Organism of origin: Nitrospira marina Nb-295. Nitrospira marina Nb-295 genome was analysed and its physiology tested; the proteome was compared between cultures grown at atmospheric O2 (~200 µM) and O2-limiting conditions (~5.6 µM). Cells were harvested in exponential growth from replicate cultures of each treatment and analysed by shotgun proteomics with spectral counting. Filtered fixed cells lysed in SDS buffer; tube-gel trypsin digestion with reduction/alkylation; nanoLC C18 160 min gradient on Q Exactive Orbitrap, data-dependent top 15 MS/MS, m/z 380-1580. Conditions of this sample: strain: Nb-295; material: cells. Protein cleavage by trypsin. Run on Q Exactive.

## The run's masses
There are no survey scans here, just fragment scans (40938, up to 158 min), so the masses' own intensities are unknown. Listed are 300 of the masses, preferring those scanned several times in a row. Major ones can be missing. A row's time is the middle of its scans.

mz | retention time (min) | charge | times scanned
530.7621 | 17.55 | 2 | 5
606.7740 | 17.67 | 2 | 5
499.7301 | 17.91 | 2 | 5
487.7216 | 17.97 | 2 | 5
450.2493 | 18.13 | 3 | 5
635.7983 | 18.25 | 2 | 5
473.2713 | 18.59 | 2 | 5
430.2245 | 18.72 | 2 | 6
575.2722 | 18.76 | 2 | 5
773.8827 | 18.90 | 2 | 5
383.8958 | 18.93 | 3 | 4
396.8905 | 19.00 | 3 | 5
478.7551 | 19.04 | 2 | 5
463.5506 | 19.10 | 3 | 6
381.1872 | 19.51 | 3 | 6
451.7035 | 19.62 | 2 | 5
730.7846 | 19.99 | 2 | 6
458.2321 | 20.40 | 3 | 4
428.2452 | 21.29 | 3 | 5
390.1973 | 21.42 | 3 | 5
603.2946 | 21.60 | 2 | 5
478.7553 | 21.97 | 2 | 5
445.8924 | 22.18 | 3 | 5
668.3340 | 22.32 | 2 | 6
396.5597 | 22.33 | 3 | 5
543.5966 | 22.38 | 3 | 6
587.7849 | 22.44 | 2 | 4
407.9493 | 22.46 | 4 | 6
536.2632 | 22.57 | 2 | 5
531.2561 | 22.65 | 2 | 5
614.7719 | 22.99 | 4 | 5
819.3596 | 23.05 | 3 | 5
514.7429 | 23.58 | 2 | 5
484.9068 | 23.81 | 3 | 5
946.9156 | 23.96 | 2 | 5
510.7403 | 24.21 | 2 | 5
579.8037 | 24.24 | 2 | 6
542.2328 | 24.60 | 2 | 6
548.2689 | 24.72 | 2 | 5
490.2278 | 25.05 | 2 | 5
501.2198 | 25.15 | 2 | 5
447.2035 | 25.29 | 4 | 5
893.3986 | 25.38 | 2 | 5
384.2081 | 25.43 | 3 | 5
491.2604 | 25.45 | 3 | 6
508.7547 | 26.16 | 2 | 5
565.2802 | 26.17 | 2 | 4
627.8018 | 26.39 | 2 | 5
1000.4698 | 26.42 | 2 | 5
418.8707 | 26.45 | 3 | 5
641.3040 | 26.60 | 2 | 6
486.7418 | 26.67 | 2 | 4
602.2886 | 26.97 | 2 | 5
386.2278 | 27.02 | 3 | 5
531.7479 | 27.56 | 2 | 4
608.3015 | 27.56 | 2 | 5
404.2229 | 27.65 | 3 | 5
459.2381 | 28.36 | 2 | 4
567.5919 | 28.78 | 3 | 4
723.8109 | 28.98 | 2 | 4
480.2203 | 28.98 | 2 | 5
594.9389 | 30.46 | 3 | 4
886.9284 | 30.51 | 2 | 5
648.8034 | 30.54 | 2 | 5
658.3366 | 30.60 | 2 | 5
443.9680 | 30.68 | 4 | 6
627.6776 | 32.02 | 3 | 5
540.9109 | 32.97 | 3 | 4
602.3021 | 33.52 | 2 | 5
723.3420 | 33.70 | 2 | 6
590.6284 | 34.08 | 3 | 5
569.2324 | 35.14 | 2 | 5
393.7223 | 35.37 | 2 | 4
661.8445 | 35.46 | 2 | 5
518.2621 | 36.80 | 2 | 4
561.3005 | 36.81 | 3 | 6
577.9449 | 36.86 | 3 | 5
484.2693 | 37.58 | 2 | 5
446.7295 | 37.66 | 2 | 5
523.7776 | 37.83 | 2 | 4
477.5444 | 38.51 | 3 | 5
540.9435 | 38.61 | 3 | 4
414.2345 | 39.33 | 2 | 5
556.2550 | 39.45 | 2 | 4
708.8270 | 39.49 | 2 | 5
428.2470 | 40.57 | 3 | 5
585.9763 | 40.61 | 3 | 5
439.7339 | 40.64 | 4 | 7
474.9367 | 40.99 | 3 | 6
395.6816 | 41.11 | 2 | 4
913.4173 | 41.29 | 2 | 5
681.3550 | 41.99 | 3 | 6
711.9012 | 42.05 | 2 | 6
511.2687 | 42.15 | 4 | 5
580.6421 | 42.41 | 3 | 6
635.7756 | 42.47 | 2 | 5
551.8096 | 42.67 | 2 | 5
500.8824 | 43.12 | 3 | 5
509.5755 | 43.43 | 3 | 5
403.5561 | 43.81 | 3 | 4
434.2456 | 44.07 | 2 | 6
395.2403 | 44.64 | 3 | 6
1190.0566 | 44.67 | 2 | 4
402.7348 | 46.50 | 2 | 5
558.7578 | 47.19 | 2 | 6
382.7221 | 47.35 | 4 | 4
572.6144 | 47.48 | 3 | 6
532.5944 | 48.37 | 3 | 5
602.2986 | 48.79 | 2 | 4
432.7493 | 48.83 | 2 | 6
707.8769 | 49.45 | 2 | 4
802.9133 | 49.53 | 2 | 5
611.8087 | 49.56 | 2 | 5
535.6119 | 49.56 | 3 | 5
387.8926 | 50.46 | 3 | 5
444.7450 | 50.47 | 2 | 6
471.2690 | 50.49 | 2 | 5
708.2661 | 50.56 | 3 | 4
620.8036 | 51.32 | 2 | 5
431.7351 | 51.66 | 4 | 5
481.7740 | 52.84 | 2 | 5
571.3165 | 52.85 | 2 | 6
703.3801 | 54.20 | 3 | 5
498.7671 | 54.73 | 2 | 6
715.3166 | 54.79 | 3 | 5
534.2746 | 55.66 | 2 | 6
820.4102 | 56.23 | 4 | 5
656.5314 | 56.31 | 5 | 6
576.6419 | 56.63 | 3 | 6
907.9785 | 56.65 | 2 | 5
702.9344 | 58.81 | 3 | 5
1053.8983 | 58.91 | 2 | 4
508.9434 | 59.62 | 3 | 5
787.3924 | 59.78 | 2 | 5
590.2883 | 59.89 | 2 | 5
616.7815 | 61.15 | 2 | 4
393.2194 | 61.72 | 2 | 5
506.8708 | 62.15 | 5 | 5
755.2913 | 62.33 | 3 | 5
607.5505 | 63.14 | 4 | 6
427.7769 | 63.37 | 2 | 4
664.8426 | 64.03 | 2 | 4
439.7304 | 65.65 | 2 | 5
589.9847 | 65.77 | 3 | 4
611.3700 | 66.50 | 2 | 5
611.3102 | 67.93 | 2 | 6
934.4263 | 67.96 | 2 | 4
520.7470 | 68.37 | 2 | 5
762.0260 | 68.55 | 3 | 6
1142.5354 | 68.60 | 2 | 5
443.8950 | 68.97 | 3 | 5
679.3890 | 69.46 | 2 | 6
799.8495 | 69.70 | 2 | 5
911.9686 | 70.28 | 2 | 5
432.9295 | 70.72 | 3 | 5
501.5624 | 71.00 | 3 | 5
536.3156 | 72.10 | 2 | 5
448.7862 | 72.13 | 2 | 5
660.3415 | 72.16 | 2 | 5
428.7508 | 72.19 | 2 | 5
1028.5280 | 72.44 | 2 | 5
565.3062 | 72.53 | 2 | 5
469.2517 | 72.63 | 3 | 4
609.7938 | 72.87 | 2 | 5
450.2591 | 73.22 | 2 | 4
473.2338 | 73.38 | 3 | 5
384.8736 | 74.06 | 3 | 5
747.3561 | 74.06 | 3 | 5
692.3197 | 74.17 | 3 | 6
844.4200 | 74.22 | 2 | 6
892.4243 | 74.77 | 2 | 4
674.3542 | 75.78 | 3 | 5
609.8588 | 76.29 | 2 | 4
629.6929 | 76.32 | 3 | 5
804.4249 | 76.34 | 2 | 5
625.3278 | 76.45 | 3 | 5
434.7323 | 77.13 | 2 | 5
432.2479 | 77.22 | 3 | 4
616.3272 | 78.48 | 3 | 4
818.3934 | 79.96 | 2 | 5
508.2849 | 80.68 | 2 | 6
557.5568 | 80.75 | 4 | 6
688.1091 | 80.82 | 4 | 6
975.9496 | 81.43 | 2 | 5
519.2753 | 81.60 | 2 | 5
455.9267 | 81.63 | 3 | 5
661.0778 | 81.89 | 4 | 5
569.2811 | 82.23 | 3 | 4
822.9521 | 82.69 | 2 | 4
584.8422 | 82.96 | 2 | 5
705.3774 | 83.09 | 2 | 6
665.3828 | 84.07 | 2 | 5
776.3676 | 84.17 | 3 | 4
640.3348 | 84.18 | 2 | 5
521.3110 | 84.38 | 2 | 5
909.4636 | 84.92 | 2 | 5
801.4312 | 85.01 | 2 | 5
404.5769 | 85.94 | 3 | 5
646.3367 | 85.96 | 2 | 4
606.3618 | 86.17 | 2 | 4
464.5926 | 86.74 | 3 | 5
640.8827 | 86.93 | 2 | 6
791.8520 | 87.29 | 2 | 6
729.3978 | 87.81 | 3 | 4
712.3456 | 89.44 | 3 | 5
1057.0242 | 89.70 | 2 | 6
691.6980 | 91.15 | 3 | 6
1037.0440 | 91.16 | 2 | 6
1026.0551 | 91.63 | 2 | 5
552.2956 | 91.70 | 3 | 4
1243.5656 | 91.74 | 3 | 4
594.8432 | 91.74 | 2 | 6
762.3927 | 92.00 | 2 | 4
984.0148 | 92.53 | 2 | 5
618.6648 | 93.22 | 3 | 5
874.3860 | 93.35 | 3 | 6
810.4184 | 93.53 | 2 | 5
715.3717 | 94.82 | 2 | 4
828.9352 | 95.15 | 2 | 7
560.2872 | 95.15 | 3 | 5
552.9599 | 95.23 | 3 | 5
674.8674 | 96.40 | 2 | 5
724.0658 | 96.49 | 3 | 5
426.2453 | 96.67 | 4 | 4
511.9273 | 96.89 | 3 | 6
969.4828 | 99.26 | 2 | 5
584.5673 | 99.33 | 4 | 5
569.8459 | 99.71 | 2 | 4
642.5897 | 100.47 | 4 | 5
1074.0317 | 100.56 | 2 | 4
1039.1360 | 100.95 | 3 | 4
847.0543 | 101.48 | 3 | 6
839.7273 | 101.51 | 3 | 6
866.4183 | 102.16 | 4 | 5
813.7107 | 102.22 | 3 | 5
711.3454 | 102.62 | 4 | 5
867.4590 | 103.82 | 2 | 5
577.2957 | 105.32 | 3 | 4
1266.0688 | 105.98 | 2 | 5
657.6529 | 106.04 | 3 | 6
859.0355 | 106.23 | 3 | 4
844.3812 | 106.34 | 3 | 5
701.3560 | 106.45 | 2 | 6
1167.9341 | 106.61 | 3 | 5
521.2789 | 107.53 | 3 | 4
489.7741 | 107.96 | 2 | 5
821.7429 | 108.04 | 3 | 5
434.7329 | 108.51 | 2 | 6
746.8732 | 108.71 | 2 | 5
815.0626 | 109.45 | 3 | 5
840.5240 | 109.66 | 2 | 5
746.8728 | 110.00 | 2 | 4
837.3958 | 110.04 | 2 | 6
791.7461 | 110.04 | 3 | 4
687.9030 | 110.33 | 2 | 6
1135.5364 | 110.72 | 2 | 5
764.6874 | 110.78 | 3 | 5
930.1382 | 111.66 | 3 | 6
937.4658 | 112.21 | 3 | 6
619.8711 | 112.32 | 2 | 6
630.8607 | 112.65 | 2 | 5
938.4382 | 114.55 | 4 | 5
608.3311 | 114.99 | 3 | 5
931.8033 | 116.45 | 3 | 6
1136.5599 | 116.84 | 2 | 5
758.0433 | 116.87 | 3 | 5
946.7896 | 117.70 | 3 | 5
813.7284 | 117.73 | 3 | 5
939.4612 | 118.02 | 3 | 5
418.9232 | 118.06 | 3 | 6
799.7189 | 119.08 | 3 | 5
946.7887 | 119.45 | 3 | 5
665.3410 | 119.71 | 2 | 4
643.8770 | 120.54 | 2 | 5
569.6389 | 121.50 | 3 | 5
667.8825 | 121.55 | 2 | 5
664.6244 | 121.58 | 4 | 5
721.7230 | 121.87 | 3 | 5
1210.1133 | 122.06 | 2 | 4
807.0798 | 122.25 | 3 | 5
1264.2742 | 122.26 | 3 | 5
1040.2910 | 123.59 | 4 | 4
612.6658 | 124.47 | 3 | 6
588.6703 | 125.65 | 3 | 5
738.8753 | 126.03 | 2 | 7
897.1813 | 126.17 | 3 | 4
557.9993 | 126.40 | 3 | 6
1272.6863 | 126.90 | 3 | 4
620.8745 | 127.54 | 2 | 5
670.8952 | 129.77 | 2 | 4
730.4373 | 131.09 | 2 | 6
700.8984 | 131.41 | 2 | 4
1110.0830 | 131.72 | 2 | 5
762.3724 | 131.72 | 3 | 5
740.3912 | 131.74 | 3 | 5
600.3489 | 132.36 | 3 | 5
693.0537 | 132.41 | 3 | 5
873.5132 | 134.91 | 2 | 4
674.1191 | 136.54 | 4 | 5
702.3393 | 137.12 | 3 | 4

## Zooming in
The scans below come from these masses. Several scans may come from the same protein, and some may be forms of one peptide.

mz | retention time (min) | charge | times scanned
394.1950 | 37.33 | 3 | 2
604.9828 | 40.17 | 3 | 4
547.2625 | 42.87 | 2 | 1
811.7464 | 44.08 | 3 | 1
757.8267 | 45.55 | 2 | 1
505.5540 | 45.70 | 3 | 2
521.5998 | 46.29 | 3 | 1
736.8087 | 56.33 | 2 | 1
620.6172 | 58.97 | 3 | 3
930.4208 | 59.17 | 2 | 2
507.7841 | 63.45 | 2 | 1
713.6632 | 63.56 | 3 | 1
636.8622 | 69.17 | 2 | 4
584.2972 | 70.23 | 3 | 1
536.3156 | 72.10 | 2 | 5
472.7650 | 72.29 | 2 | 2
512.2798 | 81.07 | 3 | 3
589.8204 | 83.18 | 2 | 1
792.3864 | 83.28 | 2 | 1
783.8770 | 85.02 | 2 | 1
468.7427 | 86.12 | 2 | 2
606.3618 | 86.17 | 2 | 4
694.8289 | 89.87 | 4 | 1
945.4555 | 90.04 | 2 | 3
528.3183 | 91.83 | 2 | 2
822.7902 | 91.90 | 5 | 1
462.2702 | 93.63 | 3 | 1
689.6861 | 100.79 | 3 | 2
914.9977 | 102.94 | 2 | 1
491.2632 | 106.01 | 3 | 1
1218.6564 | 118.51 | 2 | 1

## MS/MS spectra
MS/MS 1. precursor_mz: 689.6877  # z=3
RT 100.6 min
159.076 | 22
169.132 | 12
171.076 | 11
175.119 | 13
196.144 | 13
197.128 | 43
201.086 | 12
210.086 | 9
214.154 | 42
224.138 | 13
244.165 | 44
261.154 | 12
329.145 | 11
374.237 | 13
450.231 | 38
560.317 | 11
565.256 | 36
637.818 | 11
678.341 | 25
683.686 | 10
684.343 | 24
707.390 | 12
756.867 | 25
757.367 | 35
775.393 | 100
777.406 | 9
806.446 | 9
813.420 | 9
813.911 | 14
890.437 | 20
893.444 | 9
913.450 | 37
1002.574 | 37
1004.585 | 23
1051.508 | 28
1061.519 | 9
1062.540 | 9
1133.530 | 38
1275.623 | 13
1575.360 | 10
Assignments:
y1 +R	175.12
y4 +STS	450.23
y5 +D	565.26
y6 +L	678.34
y7 +P	775.39
y14(2+)	756.87
y17(2+) +AEL	913.45
b2-H2O	224.14
b12-NH3	1275.62
a2	214.15
precursor-H2O(3+)	683.69
internal-AE	201.09
y14(2+) isotope	757.37
Leading candidate: QLAELGIYPAVDPLDSTSR and a sodium ion in place of a proton (+21.982 Da), position not fixed by the fragments - 0.40; none of these - 0.60

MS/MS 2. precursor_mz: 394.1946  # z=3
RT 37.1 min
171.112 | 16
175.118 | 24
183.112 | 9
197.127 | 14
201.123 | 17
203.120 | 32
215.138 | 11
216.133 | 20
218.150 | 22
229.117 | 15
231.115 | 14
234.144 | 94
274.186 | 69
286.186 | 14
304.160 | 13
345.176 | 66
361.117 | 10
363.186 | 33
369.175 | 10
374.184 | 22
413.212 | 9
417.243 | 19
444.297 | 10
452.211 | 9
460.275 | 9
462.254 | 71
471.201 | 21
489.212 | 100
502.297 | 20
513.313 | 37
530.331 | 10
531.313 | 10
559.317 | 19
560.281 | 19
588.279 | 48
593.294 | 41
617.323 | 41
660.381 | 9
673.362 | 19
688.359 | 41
Assignments:
y1 +R	175.12
y3 +MG	363.19
y4 +V	462.25
y5 +M	593.29
b3 +SEK	345.18
b5 +GW	588.28
Leading candidate: SEKGWMVMGR - 0.90

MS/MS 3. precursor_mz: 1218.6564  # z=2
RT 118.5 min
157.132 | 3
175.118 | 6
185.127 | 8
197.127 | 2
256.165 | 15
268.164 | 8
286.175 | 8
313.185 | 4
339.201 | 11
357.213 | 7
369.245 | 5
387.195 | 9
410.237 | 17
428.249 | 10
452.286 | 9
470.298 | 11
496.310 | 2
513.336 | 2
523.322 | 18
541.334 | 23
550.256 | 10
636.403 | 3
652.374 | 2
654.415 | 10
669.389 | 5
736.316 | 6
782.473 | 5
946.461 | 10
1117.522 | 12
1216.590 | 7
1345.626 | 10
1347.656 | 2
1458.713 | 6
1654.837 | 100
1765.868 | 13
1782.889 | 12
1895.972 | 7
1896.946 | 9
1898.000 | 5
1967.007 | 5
Assignments:
y1 +R	175.12
y3 +PD	387.20
y4 +Y	550.26
y6 +GE	736.32
y8 +PL	946.46
y10 +GN	1117.52
y11 +V	1216.59
y13 +VE[Methyl]	1458.71
y15 +PV	1654.84
y16 +Q	1782.89
y17 +L	1895.97
y18 +A	1967.01
b2 +AL	185.13
b3 +A	256.17
b4 +L	369.25
b5 +T	470.30
b6 +A	541.33
b7 +L	654.42
b8 +Q	782.47
y16-NH3	1765.87
b5-H2O	452.29
b6-H2O	523.32
b7-H2O	636.40
a2	157.13
a6	513.34
internal-PV	197.13
internal-PLG	268.16
internal-ALT	286.18
internal-ALQ	313.19
internal-LQP	339.20
internal-ALTA	357.21
internal-ALQP	410.24
Leading candidate: ALALTALQPVVE[Methyl]VGNPLGEYPDR - 0.50; none of these - 0.50

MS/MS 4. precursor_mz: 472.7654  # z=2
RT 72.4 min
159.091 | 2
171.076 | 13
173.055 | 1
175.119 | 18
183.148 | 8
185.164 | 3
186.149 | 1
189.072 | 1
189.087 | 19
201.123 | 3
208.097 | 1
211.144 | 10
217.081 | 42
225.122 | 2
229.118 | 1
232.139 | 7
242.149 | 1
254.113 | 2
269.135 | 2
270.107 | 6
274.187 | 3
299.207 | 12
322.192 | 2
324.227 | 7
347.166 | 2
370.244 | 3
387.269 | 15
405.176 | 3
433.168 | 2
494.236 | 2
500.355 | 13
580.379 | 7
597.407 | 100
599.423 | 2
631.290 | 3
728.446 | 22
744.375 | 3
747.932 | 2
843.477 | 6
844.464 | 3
Assignments:
y1 +R	175.12
y2 +V	274.19
y3 +L	387.27
y4 +L	500.36
y5 +P	597.41
y5(2+)	299.21
y6 +M	728.45
y7 +D	843.48
b2 +TD	217.08
y3-NH3	370.24
y5-NH3	580.38
a2	189.09
internal-PL-CO	183.15
internal-PL	211.14
internal-PLL	324.23
Leading candidate: TDMPLLVR - 0.99

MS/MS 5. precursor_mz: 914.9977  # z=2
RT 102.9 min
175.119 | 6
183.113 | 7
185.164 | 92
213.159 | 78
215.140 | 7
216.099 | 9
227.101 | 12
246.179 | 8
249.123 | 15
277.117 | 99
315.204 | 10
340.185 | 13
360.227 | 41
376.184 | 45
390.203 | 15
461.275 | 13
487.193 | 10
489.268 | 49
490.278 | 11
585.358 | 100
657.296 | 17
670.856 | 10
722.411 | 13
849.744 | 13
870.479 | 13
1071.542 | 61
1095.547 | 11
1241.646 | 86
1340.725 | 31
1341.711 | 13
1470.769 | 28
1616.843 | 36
Assignments:
y2 +VK	246.18
y5 +PEL	585.36
y6 +H	722.41
y9 +SDF	1071.54
y11 +GL	1241.65
y12 +V	1340.73
y12(2+)	670.86
y14 +FE	1616.84
b2 +VI	213.16
b3 +F	360.23
b4 +E	489.27
a2	185.16
a4	461.28
internal-PE	227.10
internal-FE-CO	249.12
internal-FE	277.12
internal-PEL	340.19
internal-FEV	376.18
internal-IFE	390.20
internal-SDFH	487.19
Leading candidate: VIFEVGLSDFHPELVK - 0.99

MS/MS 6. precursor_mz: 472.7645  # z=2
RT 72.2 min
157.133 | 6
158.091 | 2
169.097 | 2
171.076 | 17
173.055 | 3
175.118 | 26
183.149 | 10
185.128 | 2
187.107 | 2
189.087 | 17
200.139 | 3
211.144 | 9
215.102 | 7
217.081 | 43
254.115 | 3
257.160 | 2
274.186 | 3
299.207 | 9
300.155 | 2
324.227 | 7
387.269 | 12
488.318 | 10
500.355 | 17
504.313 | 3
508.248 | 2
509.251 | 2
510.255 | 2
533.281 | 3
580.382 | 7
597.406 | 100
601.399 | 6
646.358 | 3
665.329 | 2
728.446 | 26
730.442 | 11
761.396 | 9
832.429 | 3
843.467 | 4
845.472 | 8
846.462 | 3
The same precursor as scan 4 and at about the same time. Shared peaks include that scan's y1, y2, y3, y4, y5, y5(2+), y6 and y7.
Assignments:
y1 +R	175.12
y2 +V	274.19
y3 +L	387.27
y4 +L	500.36
y5 +P	597.41
y5(2+)	299.21
y6 +M	728.45
y7 +D	843.47
b2 +TD	217.08
y1-NH3	158.09
y2-NH3	257.16
y5-NH3	580.38
a2	189.09
internal-PL-CO	183.15
internal-PL	211.14
internal-PLL	324.23
Leading candidate: TDMPLLVR - 0.99

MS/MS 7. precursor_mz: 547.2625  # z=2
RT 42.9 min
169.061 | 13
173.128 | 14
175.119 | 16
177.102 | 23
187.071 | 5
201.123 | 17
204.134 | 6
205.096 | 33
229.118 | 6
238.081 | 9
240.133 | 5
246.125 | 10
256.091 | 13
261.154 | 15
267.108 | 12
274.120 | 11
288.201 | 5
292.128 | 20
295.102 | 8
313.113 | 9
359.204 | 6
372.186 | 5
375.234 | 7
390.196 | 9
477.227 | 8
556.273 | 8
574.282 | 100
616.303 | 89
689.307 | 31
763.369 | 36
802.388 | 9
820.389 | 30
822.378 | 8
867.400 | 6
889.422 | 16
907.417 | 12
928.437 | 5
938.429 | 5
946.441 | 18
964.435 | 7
Assignments:
y2 +GK	204.13
y3 +G	261.15
y4 +E	390.20
y5 +S	477.23
y6 +P	574.28
y7 +D	689.31
y8 +I	802.39
y9 +S	889.42
y10 +G	946.44
b2 +FG	205.10
b3 +S	292.13
y4-H2O	372.19
y6-H2O	556.27
y10-H2O	928.44
b3-H2O	274.12
a2	177.10
internal-EG-H2O	169.06
internal-SI-CO	173.13
internal-EG	187.07
internal-SI	201.12
internal-ID	229.12
Leading candidate: FGSIDPSEGGK - 0.99

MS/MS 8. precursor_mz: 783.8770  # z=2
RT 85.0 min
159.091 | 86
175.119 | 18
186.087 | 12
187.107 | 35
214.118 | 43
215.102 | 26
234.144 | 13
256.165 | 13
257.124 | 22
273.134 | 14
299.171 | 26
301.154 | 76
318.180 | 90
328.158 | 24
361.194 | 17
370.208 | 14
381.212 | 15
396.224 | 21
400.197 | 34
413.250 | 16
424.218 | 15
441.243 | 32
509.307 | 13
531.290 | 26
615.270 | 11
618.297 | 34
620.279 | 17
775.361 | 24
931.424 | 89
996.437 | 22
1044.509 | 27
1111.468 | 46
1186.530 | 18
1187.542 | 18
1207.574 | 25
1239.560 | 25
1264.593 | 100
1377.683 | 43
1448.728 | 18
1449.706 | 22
Assignments:
y2 +SK	234.14
y3 +F	381.21
y10	1239.56
y10(2+)	620.28
b2 +DV	215.10
b10	1186.53
a2	187.11
precursor-NH3(2+)	775.36
b10 isotope	1187.54
Leading candidate: DVIADYKFPDFSK with a sodium ion in place of a proton (+21.982 Da) (unlocalised) - 0.25; none of these - 0.75

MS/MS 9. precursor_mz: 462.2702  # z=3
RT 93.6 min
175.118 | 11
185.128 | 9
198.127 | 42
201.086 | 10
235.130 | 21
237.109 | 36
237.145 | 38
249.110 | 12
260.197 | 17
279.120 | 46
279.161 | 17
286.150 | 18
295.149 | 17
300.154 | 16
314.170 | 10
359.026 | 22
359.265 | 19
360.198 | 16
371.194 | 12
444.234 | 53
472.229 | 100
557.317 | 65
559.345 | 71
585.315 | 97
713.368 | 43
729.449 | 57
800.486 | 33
Assignments:
y2 +IK	260.20
y3 +V	359.27
y5 +AE	559.35
y7 +GL	729.45
y8 +A	800.49
b2 +RE	286.15
b3 +W	472.23
b4 +I	585.32
b6 +AG	713.37
a3	444.23
a4	557.32
internal-IA	185.13
internal-AE	201.09
internal-AEV	300.15
internal-LAE	314.17
internal-GLAE	371.19
Leading candidate: REWIAGLAEVIK - 0.99

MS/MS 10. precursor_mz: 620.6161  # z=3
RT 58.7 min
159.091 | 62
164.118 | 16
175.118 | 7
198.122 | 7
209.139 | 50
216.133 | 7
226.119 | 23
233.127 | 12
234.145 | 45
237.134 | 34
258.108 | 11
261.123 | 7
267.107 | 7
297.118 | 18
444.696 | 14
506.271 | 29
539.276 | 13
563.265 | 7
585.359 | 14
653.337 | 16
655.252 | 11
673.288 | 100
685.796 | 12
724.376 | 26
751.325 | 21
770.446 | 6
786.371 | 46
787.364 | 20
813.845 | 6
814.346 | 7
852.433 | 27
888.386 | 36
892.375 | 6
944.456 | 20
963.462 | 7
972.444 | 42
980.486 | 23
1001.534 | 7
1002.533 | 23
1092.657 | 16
Assignments:
y2 +SK	234.15
y6	751.33
y7 +H	888.39
y7(2+)	444.70
b6	673.29
b7 +L	786.37
b8 +W	972.44
b13(2+)	813.85
y2-H2O	216.13
a8	944.46
internal-QE	258.11
internal-HE	267.11
immonium W	159.09
b13(2+) isotope	814.35
Leading candidate: TREGNDLWHEMQESK - 0.90

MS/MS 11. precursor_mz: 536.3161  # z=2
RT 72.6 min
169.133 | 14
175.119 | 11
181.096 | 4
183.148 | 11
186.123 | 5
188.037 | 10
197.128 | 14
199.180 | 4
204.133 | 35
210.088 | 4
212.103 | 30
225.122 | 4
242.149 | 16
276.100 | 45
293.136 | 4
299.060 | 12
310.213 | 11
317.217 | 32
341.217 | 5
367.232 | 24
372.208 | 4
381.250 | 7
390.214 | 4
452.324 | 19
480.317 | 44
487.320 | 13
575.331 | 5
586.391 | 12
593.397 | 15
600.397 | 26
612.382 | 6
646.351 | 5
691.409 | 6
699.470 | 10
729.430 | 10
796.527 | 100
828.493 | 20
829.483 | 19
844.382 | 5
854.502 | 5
Assignments:
y2 +GK	204.13
y3 +L	317.22
y5 +GI	487.32
y7 +VL	699.47
y8 +P	796.53
b3 +AGM[Oxidation]	276.10
y2-H2O	186.12
b3-CH4SO	212.10
b8-CH4SO	691.41
internal-PV-CO	169.13
internal-PV	197.13
internal-PVL	310.21
internal-GILG	341.22
internal-PVLG	367.23
internal-PVLGI	480.32
internal-PVLGIL	593.40
Leading candidate: AGM[Oxidation]PVLGILGK - 0.99

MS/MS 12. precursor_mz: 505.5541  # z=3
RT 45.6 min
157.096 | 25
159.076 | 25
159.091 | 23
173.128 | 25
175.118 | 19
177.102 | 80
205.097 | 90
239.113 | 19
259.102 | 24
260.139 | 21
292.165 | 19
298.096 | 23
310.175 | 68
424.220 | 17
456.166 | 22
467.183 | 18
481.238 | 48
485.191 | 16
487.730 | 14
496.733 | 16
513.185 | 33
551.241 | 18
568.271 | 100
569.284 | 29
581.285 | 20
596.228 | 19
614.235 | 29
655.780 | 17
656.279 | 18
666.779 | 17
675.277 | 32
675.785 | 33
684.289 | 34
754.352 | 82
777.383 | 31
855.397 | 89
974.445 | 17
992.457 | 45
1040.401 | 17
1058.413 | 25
Assignments:
y2 +YK	310.18
y3 +N	424.22
y4 +G	481.24
y5 +S	568.27
y6 +W	754.35
y7 +T	855.40
y8 +H	992.46
y8(2+)	496.73
y11(2+) +TGC[Carbamidomethyl]	655.78
y12(2+) +G	684.29
b2 +FG	205.10
y2-H2O	292.17
y5-NH3	551.24
y8-H2O	974.45
y8-H2O(2+)	487.73
y12-H2O(2+)	675.28
y12-NH3(2+)	675.79
a2	177.10
internal-GT	159.08
internal-HT	239.11
internal-SGN	259.10
internal-C[Carbamidomethyl]H	298.10
internal-TGC[Carbamidomethyl]H	456.17
immonium W	159.09
y11(2+) isotope	656.28
Leading candidate: FGTGC[Carbamidomethyl]HTWSGNYK - 0.99

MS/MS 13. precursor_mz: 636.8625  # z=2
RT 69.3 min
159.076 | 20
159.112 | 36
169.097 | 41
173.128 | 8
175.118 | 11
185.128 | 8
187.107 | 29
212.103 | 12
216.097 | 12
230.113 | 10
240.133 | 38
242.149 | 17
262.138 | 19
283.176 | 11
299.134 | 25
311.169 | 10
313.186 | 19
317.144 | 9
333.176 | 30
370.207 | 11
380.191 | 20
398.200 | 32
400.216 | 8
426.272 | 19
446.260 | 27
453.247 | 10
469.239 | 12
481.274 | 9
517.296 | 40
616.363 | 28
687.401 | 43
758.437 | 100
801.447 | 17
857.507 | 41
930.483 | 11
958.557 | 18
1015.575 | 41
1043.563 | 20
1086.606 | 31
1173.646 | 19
Assignments:
y2 +DK	262.14
y3 +A	333.18
y9	857.51
y10 +T	958.56
y11 +G	1015.58
y12 +A	1086.61
y13 +S	1173.65
b2 +VS	187.11
b2-H2O	169.10
b3-H2O	240.13
b5-H2O	398.20
a2	159.11
internal-SA	159.08
internal-IA	185.13
internal-AGT-H2O	212.10
internal-SAG	216.10
internal-AGT	230.11
internal-AVA	242.15
internal-AVAA	313.19
internal-SAGT	317.14
Leading candidate: VSAGTIAVAAVADK - 0.99

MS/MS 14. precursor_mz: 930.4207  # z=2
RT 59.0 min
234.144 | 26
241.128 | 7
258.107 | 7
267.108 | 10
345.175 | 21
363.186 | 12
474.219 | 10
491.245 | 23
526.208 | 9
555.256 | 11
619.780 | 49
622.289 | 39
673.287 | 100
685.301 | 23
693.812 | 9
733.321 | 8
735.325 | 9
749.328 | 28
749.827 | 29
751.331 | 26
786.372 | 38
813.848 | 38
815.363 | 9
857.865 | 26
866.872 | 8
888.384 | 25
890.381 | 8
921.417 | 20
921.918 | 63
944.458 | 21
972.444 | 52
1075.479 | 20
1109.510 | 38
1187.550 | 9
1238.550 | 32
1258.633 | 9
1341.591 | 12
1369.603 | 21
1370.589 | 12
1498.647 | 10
The same neutral mass as scan 10, in a different charge state and at about the same time. Shared peaks include scan 10's b6, b7, b8, b13(2+), y2, y6 and y7.
Assignments:
y2 +SK	234.14
y3 +E	363.19
y4 +Q	491.25
y5 +M	622.29
y6 +E	751.33
y7 +H	888.38
y9 +LW	1187.55
b6	673.29
b7 +L	786.37
b8 +W	972.44
b9 +H	1109.51
b9(2+)	555.26
b10 +E	1238.55
b10(2+)	619.78
b11 +M	1369.60
b11(2+)	685.30
b12(2+) +Q	749.33
b13(2+) +E	813.85
y3-H2O	345.18
y4-NH3	474.22
y6-H2O	733.32
b2-NH3	241.13
a8	944.46
a11	1341.59
precursor-H2O(2+)	921.42
internal-QE	258.11
internal-HE	267.11
internal-HEMQ	526.21
b12(2+) isotope	749.83
Leading candidate: TREGNDLWHEMQESK - 0.99

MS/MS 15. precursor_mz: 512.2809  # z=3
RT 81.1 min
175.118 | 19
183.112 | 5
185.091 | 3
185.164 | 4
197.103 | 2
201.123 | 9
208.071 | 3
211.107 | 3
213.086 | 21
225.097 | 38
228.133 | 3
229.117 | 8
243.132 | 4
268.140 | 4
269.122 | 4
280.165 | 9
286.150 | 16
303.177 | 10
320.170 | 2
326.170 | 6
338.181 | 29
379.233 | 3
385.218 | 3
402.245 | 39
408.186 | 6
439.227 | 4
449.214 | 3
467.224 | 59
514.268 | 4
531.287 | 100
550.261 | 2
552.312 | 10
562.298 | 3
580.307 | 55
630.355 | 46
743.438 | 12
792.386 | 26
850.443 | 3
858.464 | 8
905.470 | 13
Assignments:
y1 +R	175.12
y6	630.36
y7 +L	743.44
Leading candidate: DAGLLHANLPTVTGR - 0.55; none of these - 0.45

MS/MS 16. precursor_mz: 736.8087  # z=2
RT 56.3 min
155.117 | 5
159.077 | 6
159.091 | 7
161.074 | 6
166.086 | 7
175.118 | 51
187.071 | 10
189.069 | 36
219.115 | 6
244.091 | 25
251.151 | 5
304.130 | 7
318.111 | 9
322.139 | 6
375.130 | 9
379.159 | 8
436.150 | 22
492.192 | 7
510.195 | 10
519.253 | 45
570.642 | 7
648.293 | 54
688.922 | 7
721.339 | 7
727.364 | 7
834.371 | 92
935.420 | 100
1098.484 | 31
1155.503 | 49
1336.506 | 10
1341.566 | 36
Assignments:
y1 +R	175.12
y4 +TQD	519.25
y5 +E	648.29
y6 +W	834.37
y7 +T	935.42
y8 +Y	1098.48
y9 +G	1155.50
y11 +GE	1341.57
b2 +MG	189.07
b3 +E	318.11
b4 +G	375.13
a2	161.07
internal-GE-CO	159.08
internal-GE	187.07
internal-QD	244.09
internal-GYT-H2O	304.13
internal-GYT	322.14
immonium W	159.09
Leading candidate: MGEGYTWETQDR - 0.99

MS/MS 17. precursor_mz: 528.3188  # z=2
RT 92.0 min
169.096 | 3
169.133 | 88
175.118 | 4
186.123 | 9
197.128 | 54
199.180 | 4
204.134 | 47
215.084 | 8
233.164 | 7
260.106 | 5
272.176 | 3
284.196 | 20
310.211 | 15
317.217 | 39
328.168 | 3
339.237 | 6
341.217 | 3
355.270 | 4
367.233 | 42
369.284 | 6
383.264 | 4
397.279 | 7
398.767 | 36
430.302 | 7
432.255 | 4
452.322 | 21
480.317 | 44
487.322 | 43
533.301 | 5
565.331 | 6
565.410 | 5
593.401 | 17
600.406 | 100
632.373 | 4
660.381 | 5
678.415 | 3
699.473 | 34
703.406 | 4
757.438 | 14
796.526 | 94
Relative to scan 11, this peptide measures about 15.99 Da lighter. Shared peaks include that scan's y2, y3, y5, y7 and y8. Moved by the same mass: scan 11's b3 to 260.11.
Assignments:
y2 +GK	204.13
y3 +L	317.22
y4 +I	430.30
y5 +G	487.32
y6 +L	600.41
y7 +V	699.47
y8 +P	796.53
y8(2+)	398.77
b3 +AGM	260.11
y2-H2O	186.12
internal-PV-CO	169.13
internal-PV	197.13
internal-LGI	284.20
internal-PVL	310.21
internal-MPV	328.17
internal-GILG	341.22
internal-PVLG	367.23
internal-VLGI	383.26
internal-LGIL	397.28
internal-PVLGI	480.32
internal-PVLGIL	593.40
Leading candidate: AGMPVLGILGK - 0.99

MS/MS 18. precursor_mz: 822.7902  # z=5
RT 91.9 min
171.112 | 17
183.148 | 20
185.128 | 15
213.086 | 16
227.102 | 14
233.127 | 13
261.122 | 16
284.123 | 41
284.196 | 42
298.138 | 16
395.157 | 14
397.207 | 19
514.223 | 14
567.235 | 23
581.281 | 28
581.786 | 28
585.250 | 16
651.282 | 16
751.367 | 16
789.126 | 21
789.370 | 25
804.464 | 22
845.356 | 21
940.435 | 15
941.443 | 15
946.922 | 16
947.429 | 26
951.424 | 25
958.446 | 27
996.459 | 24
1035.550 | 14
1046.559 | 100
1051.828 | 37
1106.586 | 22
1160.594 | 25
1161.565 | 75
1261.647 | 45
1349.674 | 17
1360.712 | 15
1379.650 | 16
Assignments:
y4	514.22
y5 +H	651.28
y8 +TAQ	951.42
y10 +PI	1161.57
y10(2+)	581.28
b3 +GPE	284.12
y10(2+) isotope	581.79
Leading candidate: GPEC[Carbamidomethyl]TPYLPNAIFSNNPFIRPDDYGIPITAQHHDDK - 0.60; none of these - 0.40

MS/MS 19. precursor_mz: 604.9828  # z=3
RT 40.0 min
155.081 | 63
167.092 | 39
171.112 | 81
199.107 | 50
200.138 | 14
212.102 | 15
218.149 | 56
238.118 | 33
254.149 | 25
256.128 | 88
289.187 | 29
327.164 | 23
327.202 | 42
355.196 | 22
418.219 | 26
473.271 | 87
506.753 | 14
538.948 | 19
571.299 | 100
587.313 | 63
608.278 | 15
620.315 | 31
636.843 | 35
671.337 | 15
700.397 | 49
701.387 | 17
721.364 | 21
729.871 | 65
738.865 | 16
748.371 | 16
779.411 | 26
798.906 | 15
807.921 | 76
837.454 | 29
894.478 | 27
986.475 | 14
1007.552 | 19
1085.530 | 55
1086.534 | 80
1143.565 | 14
Assignments:
y2 +AK	218.15
y3 +A	289.19
y8	894.48
y9 +L	1007.55
y11(2+) +HQ	636.84
y13(2+) +GE	729.87
y14(2+) +V	779.41
y15(2+) +G	807.92
y15(3+)	538.95
y16(3+) +P	571.30
b2 +TP	199.11
b3 +G	256.13
b4 +V	355.20
y2-H2O	200.14
y13-NH3(2+)	721.36
y15-H2O(2+)	798.91
b3-H2O	238.12
a2	171.11
a4	327.20
internal-PG	155.08
internal-PGV	254.15
Leading candidate: TPGVGEHQLHINP[Oxidation]QAAK - 0.25; TPGVGEHQIHINP[Oxidation]QAAK - 0.25; TPGVGEHQLH[Oxidation]INPQAAK - 0.20; none of these - 0.30

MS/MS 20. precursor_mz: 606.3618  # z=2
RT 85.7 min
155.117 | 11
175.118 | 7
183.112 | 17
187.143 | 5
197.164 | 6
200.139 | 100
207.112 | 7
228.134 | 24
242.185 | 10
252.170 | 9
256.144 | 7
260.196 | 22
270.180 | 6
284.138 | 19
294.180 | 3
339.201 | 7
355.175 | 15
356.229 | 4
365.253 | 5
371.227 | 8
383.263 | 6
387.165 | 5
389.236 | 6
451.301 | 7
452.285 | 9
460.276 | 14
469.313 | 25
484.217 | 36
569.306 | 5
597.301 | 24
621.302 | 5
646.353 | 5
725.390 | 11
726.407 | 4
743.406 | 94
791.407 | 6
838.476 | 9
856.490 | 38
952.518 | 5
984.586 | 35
Assignments:
y2 +IK	260.20
y3 +E	389.24
y4 +A	460.28
y5 +W	646.35
y6 +P	743.41
y7 +L	856.49
y8 +K	984.59
b2 +NI	228.13
b3 +K	356.23
b4 +L	469.31
b8	952.52
y2-H2O	242.19
y3-H2O	371.23
y6-H2O	725.39
y7-H2O	838.48
b3-NH3	339.20
b4-H2O	451.30
b4-NH3	452.29
a2	200.14
internal-PW-CO	256.14
internal-PW	284.14
internal-PWA	355.18
internal-WAE	387.17
internal-PWAE	484.22
internal-PWAEI	597.30
Leading candidate: NIKLPWAEIK - 0.99

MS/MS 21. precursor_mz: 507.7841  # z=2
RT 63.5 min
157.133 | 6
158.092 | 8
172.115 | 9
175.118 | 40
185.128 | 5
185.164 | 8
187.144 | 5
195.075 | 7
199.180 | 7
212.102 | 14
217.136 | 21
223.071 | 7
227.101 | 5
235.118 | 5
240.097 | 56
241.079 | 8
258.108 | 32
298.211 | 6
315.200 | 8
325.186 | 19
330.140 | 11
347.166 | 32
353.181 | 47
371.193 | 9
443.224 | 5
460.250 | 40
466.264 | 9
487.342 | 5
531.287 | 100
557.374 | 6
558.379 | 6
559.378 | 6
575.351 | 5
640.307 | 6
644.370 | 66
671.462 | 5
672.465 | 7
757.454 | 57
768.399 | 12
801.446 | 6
Assignments:
y1 +R	175.12
y3 +GD	347.17
y4 +I	460.25
y5 +A	531.29
y6 +L	644.37
y7 +L	757.45
b2 +EQ	258.11
b3 +L	371.19
y1-NH3	158.09
y3-NH3	330.14
y4-NH3	443.22
b2-H2O	240.10
b2-NH3	241.08
b3-H2O	353.18
b4-H2O	466.26
internal-LA-CO	157.13
internal-LA	185.13
internal-LLA	298.21
Leading candidate: EQLLAIGDR - 0.99

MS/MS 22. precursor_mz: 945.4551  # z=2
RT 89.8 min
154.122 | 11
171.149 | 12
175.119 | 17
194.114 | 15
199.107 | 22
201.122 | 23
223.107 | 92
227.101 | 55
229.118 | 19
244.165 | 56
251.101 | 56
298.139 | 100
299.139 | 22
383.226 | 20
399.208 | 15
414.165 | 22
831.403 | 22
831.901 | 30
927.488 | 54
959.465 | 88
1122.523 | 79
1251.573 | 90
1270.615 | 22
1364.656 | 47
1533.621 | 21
Assignments:
y1 +R	175.12
y3 +SH	399.21
y8	959.47
y9 +Y	1122.52
y10 +E	1251.57
y11 +I	1364.66
y14(2+) +PEA	831.40
b2 +VE	229.12
a2	201.12
internal-PEA	298.14
y14(2+) isotope	831.90
Leading candidate: VEPEAIEYGENFISHR - 0.90

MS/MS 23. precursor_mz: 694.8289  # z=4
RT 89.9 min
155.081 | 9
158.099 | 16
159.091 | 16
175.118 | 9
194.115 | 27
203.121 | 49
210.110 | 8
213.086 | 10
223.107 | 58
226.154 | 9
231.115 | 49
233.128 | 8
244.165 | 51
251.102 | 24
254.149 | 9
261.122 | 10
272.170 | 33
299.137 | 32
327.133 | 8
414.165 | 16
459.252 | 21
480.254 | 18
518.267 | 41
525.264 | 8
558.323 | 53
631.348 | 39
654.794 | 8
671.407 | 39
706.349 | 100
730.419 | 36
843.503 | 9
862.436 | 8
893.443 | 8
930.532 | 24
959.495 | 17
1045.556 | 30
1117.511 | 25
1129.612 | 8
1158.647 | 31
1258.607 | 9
Assignments:
y2 +PK	244.17
y4 +NT	459.25
y5 +V	558.32
y6 +I	671.41
y16(2+)	893.44
b2 +SY	251.10
b3 +Y	414.17
y2-H2O	226.15
a2	223.11
immonium W	159.09
Leading candidate: SYYYGEEVGYWNHGDTALIVNTPK - 0.90

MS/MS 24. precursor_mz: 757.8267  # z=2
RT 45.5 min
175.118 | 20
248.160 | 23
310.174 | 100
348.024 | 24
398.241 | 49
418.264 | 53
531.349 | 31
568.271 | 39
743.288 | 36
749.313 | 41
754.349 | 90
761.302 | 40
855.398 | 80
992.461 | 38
The same neutral mass as scan 12, at another charge and at about the same time. The peaks in common include scan 12's y2, y5, y6, y7 and y8.
Assignments:
y2 +YK	310.17
y5 +SGN	568.27
y6 +W	754.35
y7 +T	855.40
y8 +H	992.46
b7	761.30
b7-H2O	743.29
precursor-NH3(2+)	749.31
Leading candidate: FGTGC[Carbamidomethyl]HTWSGNYK - 0.90

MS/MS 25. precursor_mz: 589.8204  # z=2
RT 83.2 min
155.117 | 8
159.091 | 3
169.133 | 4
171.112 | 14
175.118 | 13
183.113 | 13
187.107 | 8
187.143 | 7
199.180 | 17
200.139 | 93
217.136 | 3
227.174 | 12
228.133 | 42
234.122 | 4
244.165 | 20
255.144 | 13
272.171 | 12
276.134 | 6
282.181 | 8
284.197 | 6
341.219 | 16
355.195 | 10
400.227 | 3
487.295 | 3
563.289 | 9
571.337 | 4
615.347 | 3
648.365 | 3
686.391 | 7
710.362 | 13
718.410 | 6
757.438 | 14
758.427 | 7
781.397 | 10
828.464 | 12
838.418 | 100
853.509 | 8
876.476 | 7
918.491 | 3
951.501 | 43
Assignments:
y1 +R	175.12
y2 +P	272.17
y3 +Q	400.23
y4 +Y	563.29
y5 +F	710.36
y6 +A	781.40
y7 +G	838.42
y8 +I	951.50
b2 +NL	228.13
b3 +I	341.22
y2-NH3	255.14
a2	200.14
internal-IG	171.11
internal-LI-CO	199.18
internal-LI	227.17
internal-GAF	276.13
internal-LIG	284.20
Leading candidate: NLIGAFYQPR - 0.99

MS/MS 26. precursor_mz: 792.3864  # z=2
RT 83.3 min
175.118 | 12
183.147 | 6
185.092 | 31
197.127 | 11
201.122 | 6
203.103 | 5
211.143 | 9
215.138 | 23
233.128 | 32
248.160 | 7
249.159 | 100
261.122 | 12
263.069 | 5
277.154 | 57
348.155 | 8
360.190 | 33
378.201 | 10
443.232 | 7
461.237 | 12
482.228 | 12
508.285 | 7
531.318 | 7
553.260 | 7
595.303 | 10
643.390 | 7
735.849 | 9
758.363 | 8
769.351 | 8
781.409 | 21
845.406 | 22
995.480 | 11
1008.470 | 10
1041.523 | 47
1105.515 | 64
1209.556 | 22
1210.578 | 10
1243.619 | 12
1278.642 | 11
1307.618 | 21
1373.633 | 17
Assignments:
y2 +TK	248.16
y4 +SM[Oxidation]	482.23
y5 +L	595.30
y6 +Y	758.36
y7 +S	845.41
y8 +Y	1008.47
y9 +P	1105.52
y9(2+)	553.26
y11 +TT	1307.62
b2 +YL	277.15
b3 +T	378.20
y7-CH4SO	781.41
y9-CH4SO	1041.52
y11-CH4SO	1243.62
b3-H2O	360.19
b4-H2O	461.24
a2	249.16
internal-TT-H2O	185.09
internal-LT-H2O	197.13
internal-LS	201.12
internal-TT	203.10
internal-LT	215.14
internal-PY-CO	233.13
internal-PY	261.12
internal-PYS	348.16
Leading candidate: YLTTPYSYLSM[Oxidation]TK - 0.99

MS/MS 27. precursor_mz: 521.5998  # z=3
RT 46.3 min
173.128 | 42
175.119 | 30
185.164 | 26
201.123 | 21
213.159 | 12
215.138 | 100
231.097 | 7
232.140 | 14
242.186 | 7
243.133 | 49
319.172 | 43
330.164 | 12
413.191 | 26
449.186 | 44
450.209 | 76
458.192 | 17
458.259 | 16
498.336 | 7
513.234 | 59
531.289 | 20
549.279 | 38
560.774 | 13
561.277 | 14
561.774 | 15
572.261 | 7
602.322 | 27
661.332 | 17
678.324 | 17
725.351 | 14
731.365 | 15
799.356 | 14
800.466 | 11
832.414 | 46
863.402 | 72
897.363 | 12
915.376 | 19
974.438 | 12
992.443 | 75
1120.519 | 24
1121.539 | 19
Assignments: none made
Leading candidate: no confident match

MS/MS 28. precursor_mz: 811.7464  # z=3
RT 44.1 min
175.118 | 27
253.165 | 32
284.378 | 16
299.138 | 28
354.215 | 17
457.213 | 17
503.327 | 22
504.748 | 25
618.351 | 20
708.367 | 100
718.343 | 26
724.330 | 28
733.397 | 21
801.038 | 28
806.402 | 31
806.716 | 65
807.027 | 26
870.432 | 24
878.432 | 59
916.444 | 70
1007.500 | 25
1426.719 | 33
Assignments:
y1 +R	175.12
y4 +KTV	503.33
y5 +D	618.35
y7 +HD	870.43
y8 +H	1007.50
b8	916.44
b13	1426.72
Leading candidate: VRPDDYGIPITAQHHDDKTVR - 0.90

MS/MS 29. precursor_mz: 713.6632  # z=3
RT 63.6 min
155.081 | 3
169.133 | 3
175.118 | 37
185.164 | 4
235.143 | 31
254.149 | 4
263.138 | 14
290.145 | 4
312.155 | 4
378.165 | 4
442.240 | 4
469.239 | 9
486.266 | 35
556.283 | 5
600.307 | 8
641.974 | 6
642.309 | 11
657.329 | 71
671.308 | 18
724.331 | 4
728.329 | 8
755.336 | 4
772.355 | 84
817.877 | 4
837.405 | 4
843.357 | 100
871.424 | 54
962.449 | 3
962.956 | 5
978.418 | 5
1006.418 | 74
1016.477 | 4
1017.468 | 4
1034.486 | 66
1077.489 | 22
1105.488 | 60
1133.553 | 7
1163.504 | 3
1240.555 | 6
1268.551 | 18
Assignments:
y1 +R	175.12
y2 +D	290.15
y4 +PV	486.27
y5 +N	600.31
y6 +G	657.33
y7 +D	772.36
y8 +V	871.42
y9 +Y	1034.49
y10 +V	1133.55
b4	442.24
b5 +N	556.28
b6 +D	671.31
b7 +G	728.33
b8 +D	843.36
b9 +Y	1006.42
b10 +V	1105.49
b11 +Y	1268.55
y4-NH3	469.24
y7-NH3	755.34
y7-NH3(2+)	378.17
y9-H2O	1016.48
y9-NH3	1017.47
a9	978.42
a10	1077.49
a11	1240.56
internal-YV-CO	235.14
internal-YV	263.14
internal-PVD	312.16
Leading candidate: DRGINDGDYVYVDGNPVDR - 0.99

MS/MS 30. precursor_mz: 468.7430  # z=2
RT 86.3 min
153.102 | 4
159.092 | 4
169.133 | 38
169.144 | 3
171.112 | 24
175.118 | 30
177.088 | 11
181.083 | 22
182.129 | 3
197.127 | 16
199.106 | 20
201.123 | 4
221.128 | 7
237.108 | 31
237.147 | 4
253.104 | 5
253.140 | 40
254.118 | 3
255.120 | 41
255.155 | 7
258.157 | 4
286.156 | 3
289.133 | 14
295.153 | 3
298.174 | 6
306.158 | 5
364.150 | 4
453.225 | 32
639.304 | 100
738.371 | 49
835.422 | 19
Assignments:
y1 +R	175.12
y2 +M	306.16
y3 +F	453.23
y4 +W	639.30
y5 +V	738.37
y6 +P	835.42
b2 +TP	199.11
b3 +V	298.17
y2-NH3	289.13
a2	171.11
internal-PV-CO	169.13
internal-PV	197.13
internal-VW-CO	258.16
internal-VW	286.16
immonium W	159.09
Leading candidate: TPVWFMR - 0.99

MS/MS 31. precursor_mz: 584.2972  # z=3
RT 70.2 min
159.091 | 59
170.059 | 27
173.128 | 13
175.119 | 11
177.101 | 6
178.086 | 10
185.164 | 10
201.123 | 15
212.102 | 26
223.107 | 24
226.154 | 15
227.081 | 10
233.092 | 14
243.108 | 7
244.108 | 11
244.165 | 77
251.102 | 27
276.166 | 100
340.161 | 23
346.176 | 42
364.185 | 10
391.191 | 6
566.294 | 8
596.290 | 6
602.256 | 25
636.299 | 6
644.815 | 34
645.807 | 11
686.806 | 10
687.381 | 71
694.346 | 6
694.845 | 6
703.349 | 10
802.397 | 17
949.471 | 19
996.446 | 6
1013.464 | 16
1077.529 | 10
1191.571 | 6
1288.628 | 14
Assignments:
y2 +PK	244.17
b2 +WG	244.11
b14(2+)	802.40
y2-H2O	226.15
immonium W	159.09
Leading candidate: WGFEIDHHAVNTVPK picked at isotope +1 - 0.60; none of these - 0.40

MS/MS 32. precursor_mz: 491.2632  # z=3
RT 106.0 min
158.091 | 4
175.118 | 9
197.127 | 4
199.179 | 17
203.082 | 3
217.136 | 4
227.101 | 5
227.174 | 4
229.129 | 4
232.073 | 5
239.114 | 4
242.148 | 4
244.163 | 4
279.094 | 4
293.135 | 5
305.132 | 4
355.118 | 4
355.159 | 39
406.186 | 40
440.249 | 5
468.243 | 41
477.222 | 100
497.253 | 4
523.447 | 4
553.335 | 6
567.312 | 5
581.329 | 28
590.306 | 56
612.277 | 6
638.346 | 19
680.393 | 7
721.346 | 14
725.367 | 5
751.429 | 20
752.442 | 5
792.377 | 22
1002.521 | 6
Assignments:
y1 +R	175.12
y3 +C[Carbamidomethyl]A	406.19
y4 +A	477.22
y4(2+)	239.11
y5 +L	590.31
y6 +M	721.35
y7 +A	792.38
b5	581.33
b6 +V	680.39
b7 +A	751.43
y1-NH3	158.09
y2-NH3	229.13
a5	553.34
internal-AM	203.08
internal-AC[Carbamidomethyl]	232.07
internal-PE[Methyl]QV	468.24
internal-PE[Methyl]QVV	567.31
internal-PE[Methyl]QVVA	638.35
Leading candidate: IPE[Methyl]QVVAMLAC[Carbamidomethyl]AR - 0.40; none of these - 0.60

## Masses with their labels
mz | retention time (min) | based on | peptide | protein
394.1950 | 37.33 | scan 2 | SEKGWMVMGR | a variant or close relative of Putative Nitrite oxidoreductase, alpha subunit (A0A0K2GIJ5)
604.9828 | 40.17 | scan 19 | TPGVGEHQLHINP[Oxidation]QAAK (only a guess) | Putative Nitrite oxidoreductase, alpha subunit (A0A0K2GIJ5), if the peptide is right
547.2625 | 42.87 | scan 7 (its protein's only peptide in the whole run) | FGSIDPSEGGK | Plug domain-containing protein (A0ABM8QIS2) (rests on one peptide)
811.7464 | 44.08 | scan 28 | VRPDDYGIPITAQHHDDKTVR | a variant or close relative of Putative Nitrite oxidoreductase, alpha subunit (A0A0K2GIJ5)
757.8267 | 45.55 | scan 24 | FGTGC[Carbamidomethyl]HTWSGNYK | a variant or close relative of Putative Nitrite oxidoreductase, alpha subunit (A0A0K2GIJ5)
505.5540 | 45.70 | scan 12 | FGTGC[Carbamidomethyl]HTWSGNYK | a variant or close relative of Putative Nitrite oxidoreductase, alpha subunit (A0A0K2GIJ5)
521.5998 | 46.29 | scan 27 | unlabelled | -
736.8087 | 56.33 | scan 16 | MGEGYTWETQDR | cobO
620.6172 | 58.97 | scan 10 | TREGNDLWHEMQESK | atpD
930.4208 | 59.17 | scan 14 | TREGNDLWHEMQESK | atpD
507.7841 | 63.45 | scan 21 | EQLLAIGDR | nuoI
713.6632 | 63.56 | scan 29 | DRGINDGDYVYVDGNPVDR | Putative Nitrite oxidoreductase, alpha subunit (A0A0K2GIJ5)
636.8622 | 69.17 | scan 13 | VSAGTIAVAAVADK | a variant or close relative of Putative Nitrite oxidoreductase, alpha subunit (A0A0K2GIJ5)
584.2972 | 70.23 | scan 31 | WGFEIDHHAVNTVPK picked at isotope +1 (uncertain) | a variant or close relative of Putative Nitrite oxidoreductase, alpha subunit (A0A0K2GIJ5), if the peptide is right
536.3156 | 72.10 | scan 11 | AGM[Oxidation]PVLGILGK | a variant or close relative of Putative Nitrite oxidoreductase, alpha subunit (A0A0K2GIJ5)
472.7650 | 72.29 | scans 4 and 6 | TDMPLLVR | a variant or close relative of Putative Nitrite oxidoreductase, alpha subunit (A0A0K2GIJ5)
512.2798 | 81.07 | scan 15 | DAGLLHANLPTVTGR (uncertain) | ilvD, if the peptide is right
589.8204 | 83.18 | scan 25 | NLIGAFYQPR | aroB
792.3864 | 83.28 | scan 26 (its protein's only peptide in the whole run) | YLTTPYSYLSM[Oxidation]TK | cld2 (rests on one peptide)
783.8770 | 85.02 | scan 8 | DVIADYKFPDFSK plus a sodium ion in place of a proton (+21.982 Da), site not determined (only a guess) | a variant or close relative of Putative Nitrite oxidoreductase, alpha subunit (A0A0K2GIJ5), if the peptide is right
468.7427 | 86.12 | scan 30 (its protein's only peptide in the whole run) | TPVWFMR | hemE (rests on one peptide)
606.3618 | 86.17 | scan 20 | NIKLPWAEIK | a variant or close relative of Putative Nitrite oxidoreductase, alpha subunit (A0A0K2GIJ5)
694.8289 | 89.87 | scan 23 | SYYYGEEVGYWNHGDTALIVNTPK | Putative Nitrite oxidoreductase, alpha subunit (A0A0K2GIJ5)
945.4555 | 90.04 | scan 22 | VEPEAIEYGENFISHR | a variant or close relative of Putative Nitrite oxidoreductase, alpha subunit (A0A0K2GIJ5)
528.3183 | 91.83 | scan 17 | AGMPVLGILGK | a variant or close relative of Putative Nitrite oxidoreductase, alpha subunit (A0A0K2GIJ5)
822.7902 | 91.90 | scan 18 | GPEC[Carbamidomethyl]TPYLPNAIFSNNPFIRPDDYGIPITAQHHDDK (uncertain) | a variant or close relative of Putative Nitrite oxidoreductase, alpha subunit (A0A0K2GIJ5), if the peptide is right
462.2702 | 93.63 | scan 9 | REWIAGLAEVIK | aroB
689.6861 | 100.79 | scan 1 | QLAELGIYPAVDPLDSTSR with a sodium ion in place of a proton (+21.982 Da); the site is not settled (only a guess) | atpD, if the peptide is right
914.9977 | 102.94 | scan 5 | VIFEVGLSDFHPELVK | rny
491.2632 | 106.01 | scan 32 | IPE[Methyl]QVVAMLAC[Carbamidomethyl]AR (only a guess) | acsA, if the peptide is right
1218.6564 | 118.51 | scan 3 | ALALTALQPVVE[Methyl]VGNPLGEYPDR (only a guess) | a variant or close relative of Putative Nitrite oxidoreductase, alpha subunit (A0A0K2GIJ5), if the peptide is right

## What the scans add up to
- Scans 2, 4, 6, 11, 12, 13, 17, 20, 22, 23, 24, 28 and 29: 10 peptides of Putative Nitrite oxidoreductase, alpha subunit (NITMOv2_4033, A0A0K2GIJ5, Nitrospira moscoviensis) or of its close relatives. Scans 3, 8, 18, 19 and 31 may belong here too.
- Scans 9 and 25: 2 peptides of 3-dehydroquinate synthase (aroB, A0A0K2G9M9, Nitrospira moscoviensis). These scans cover residues 156-165 and 180-191 of its 376 residues.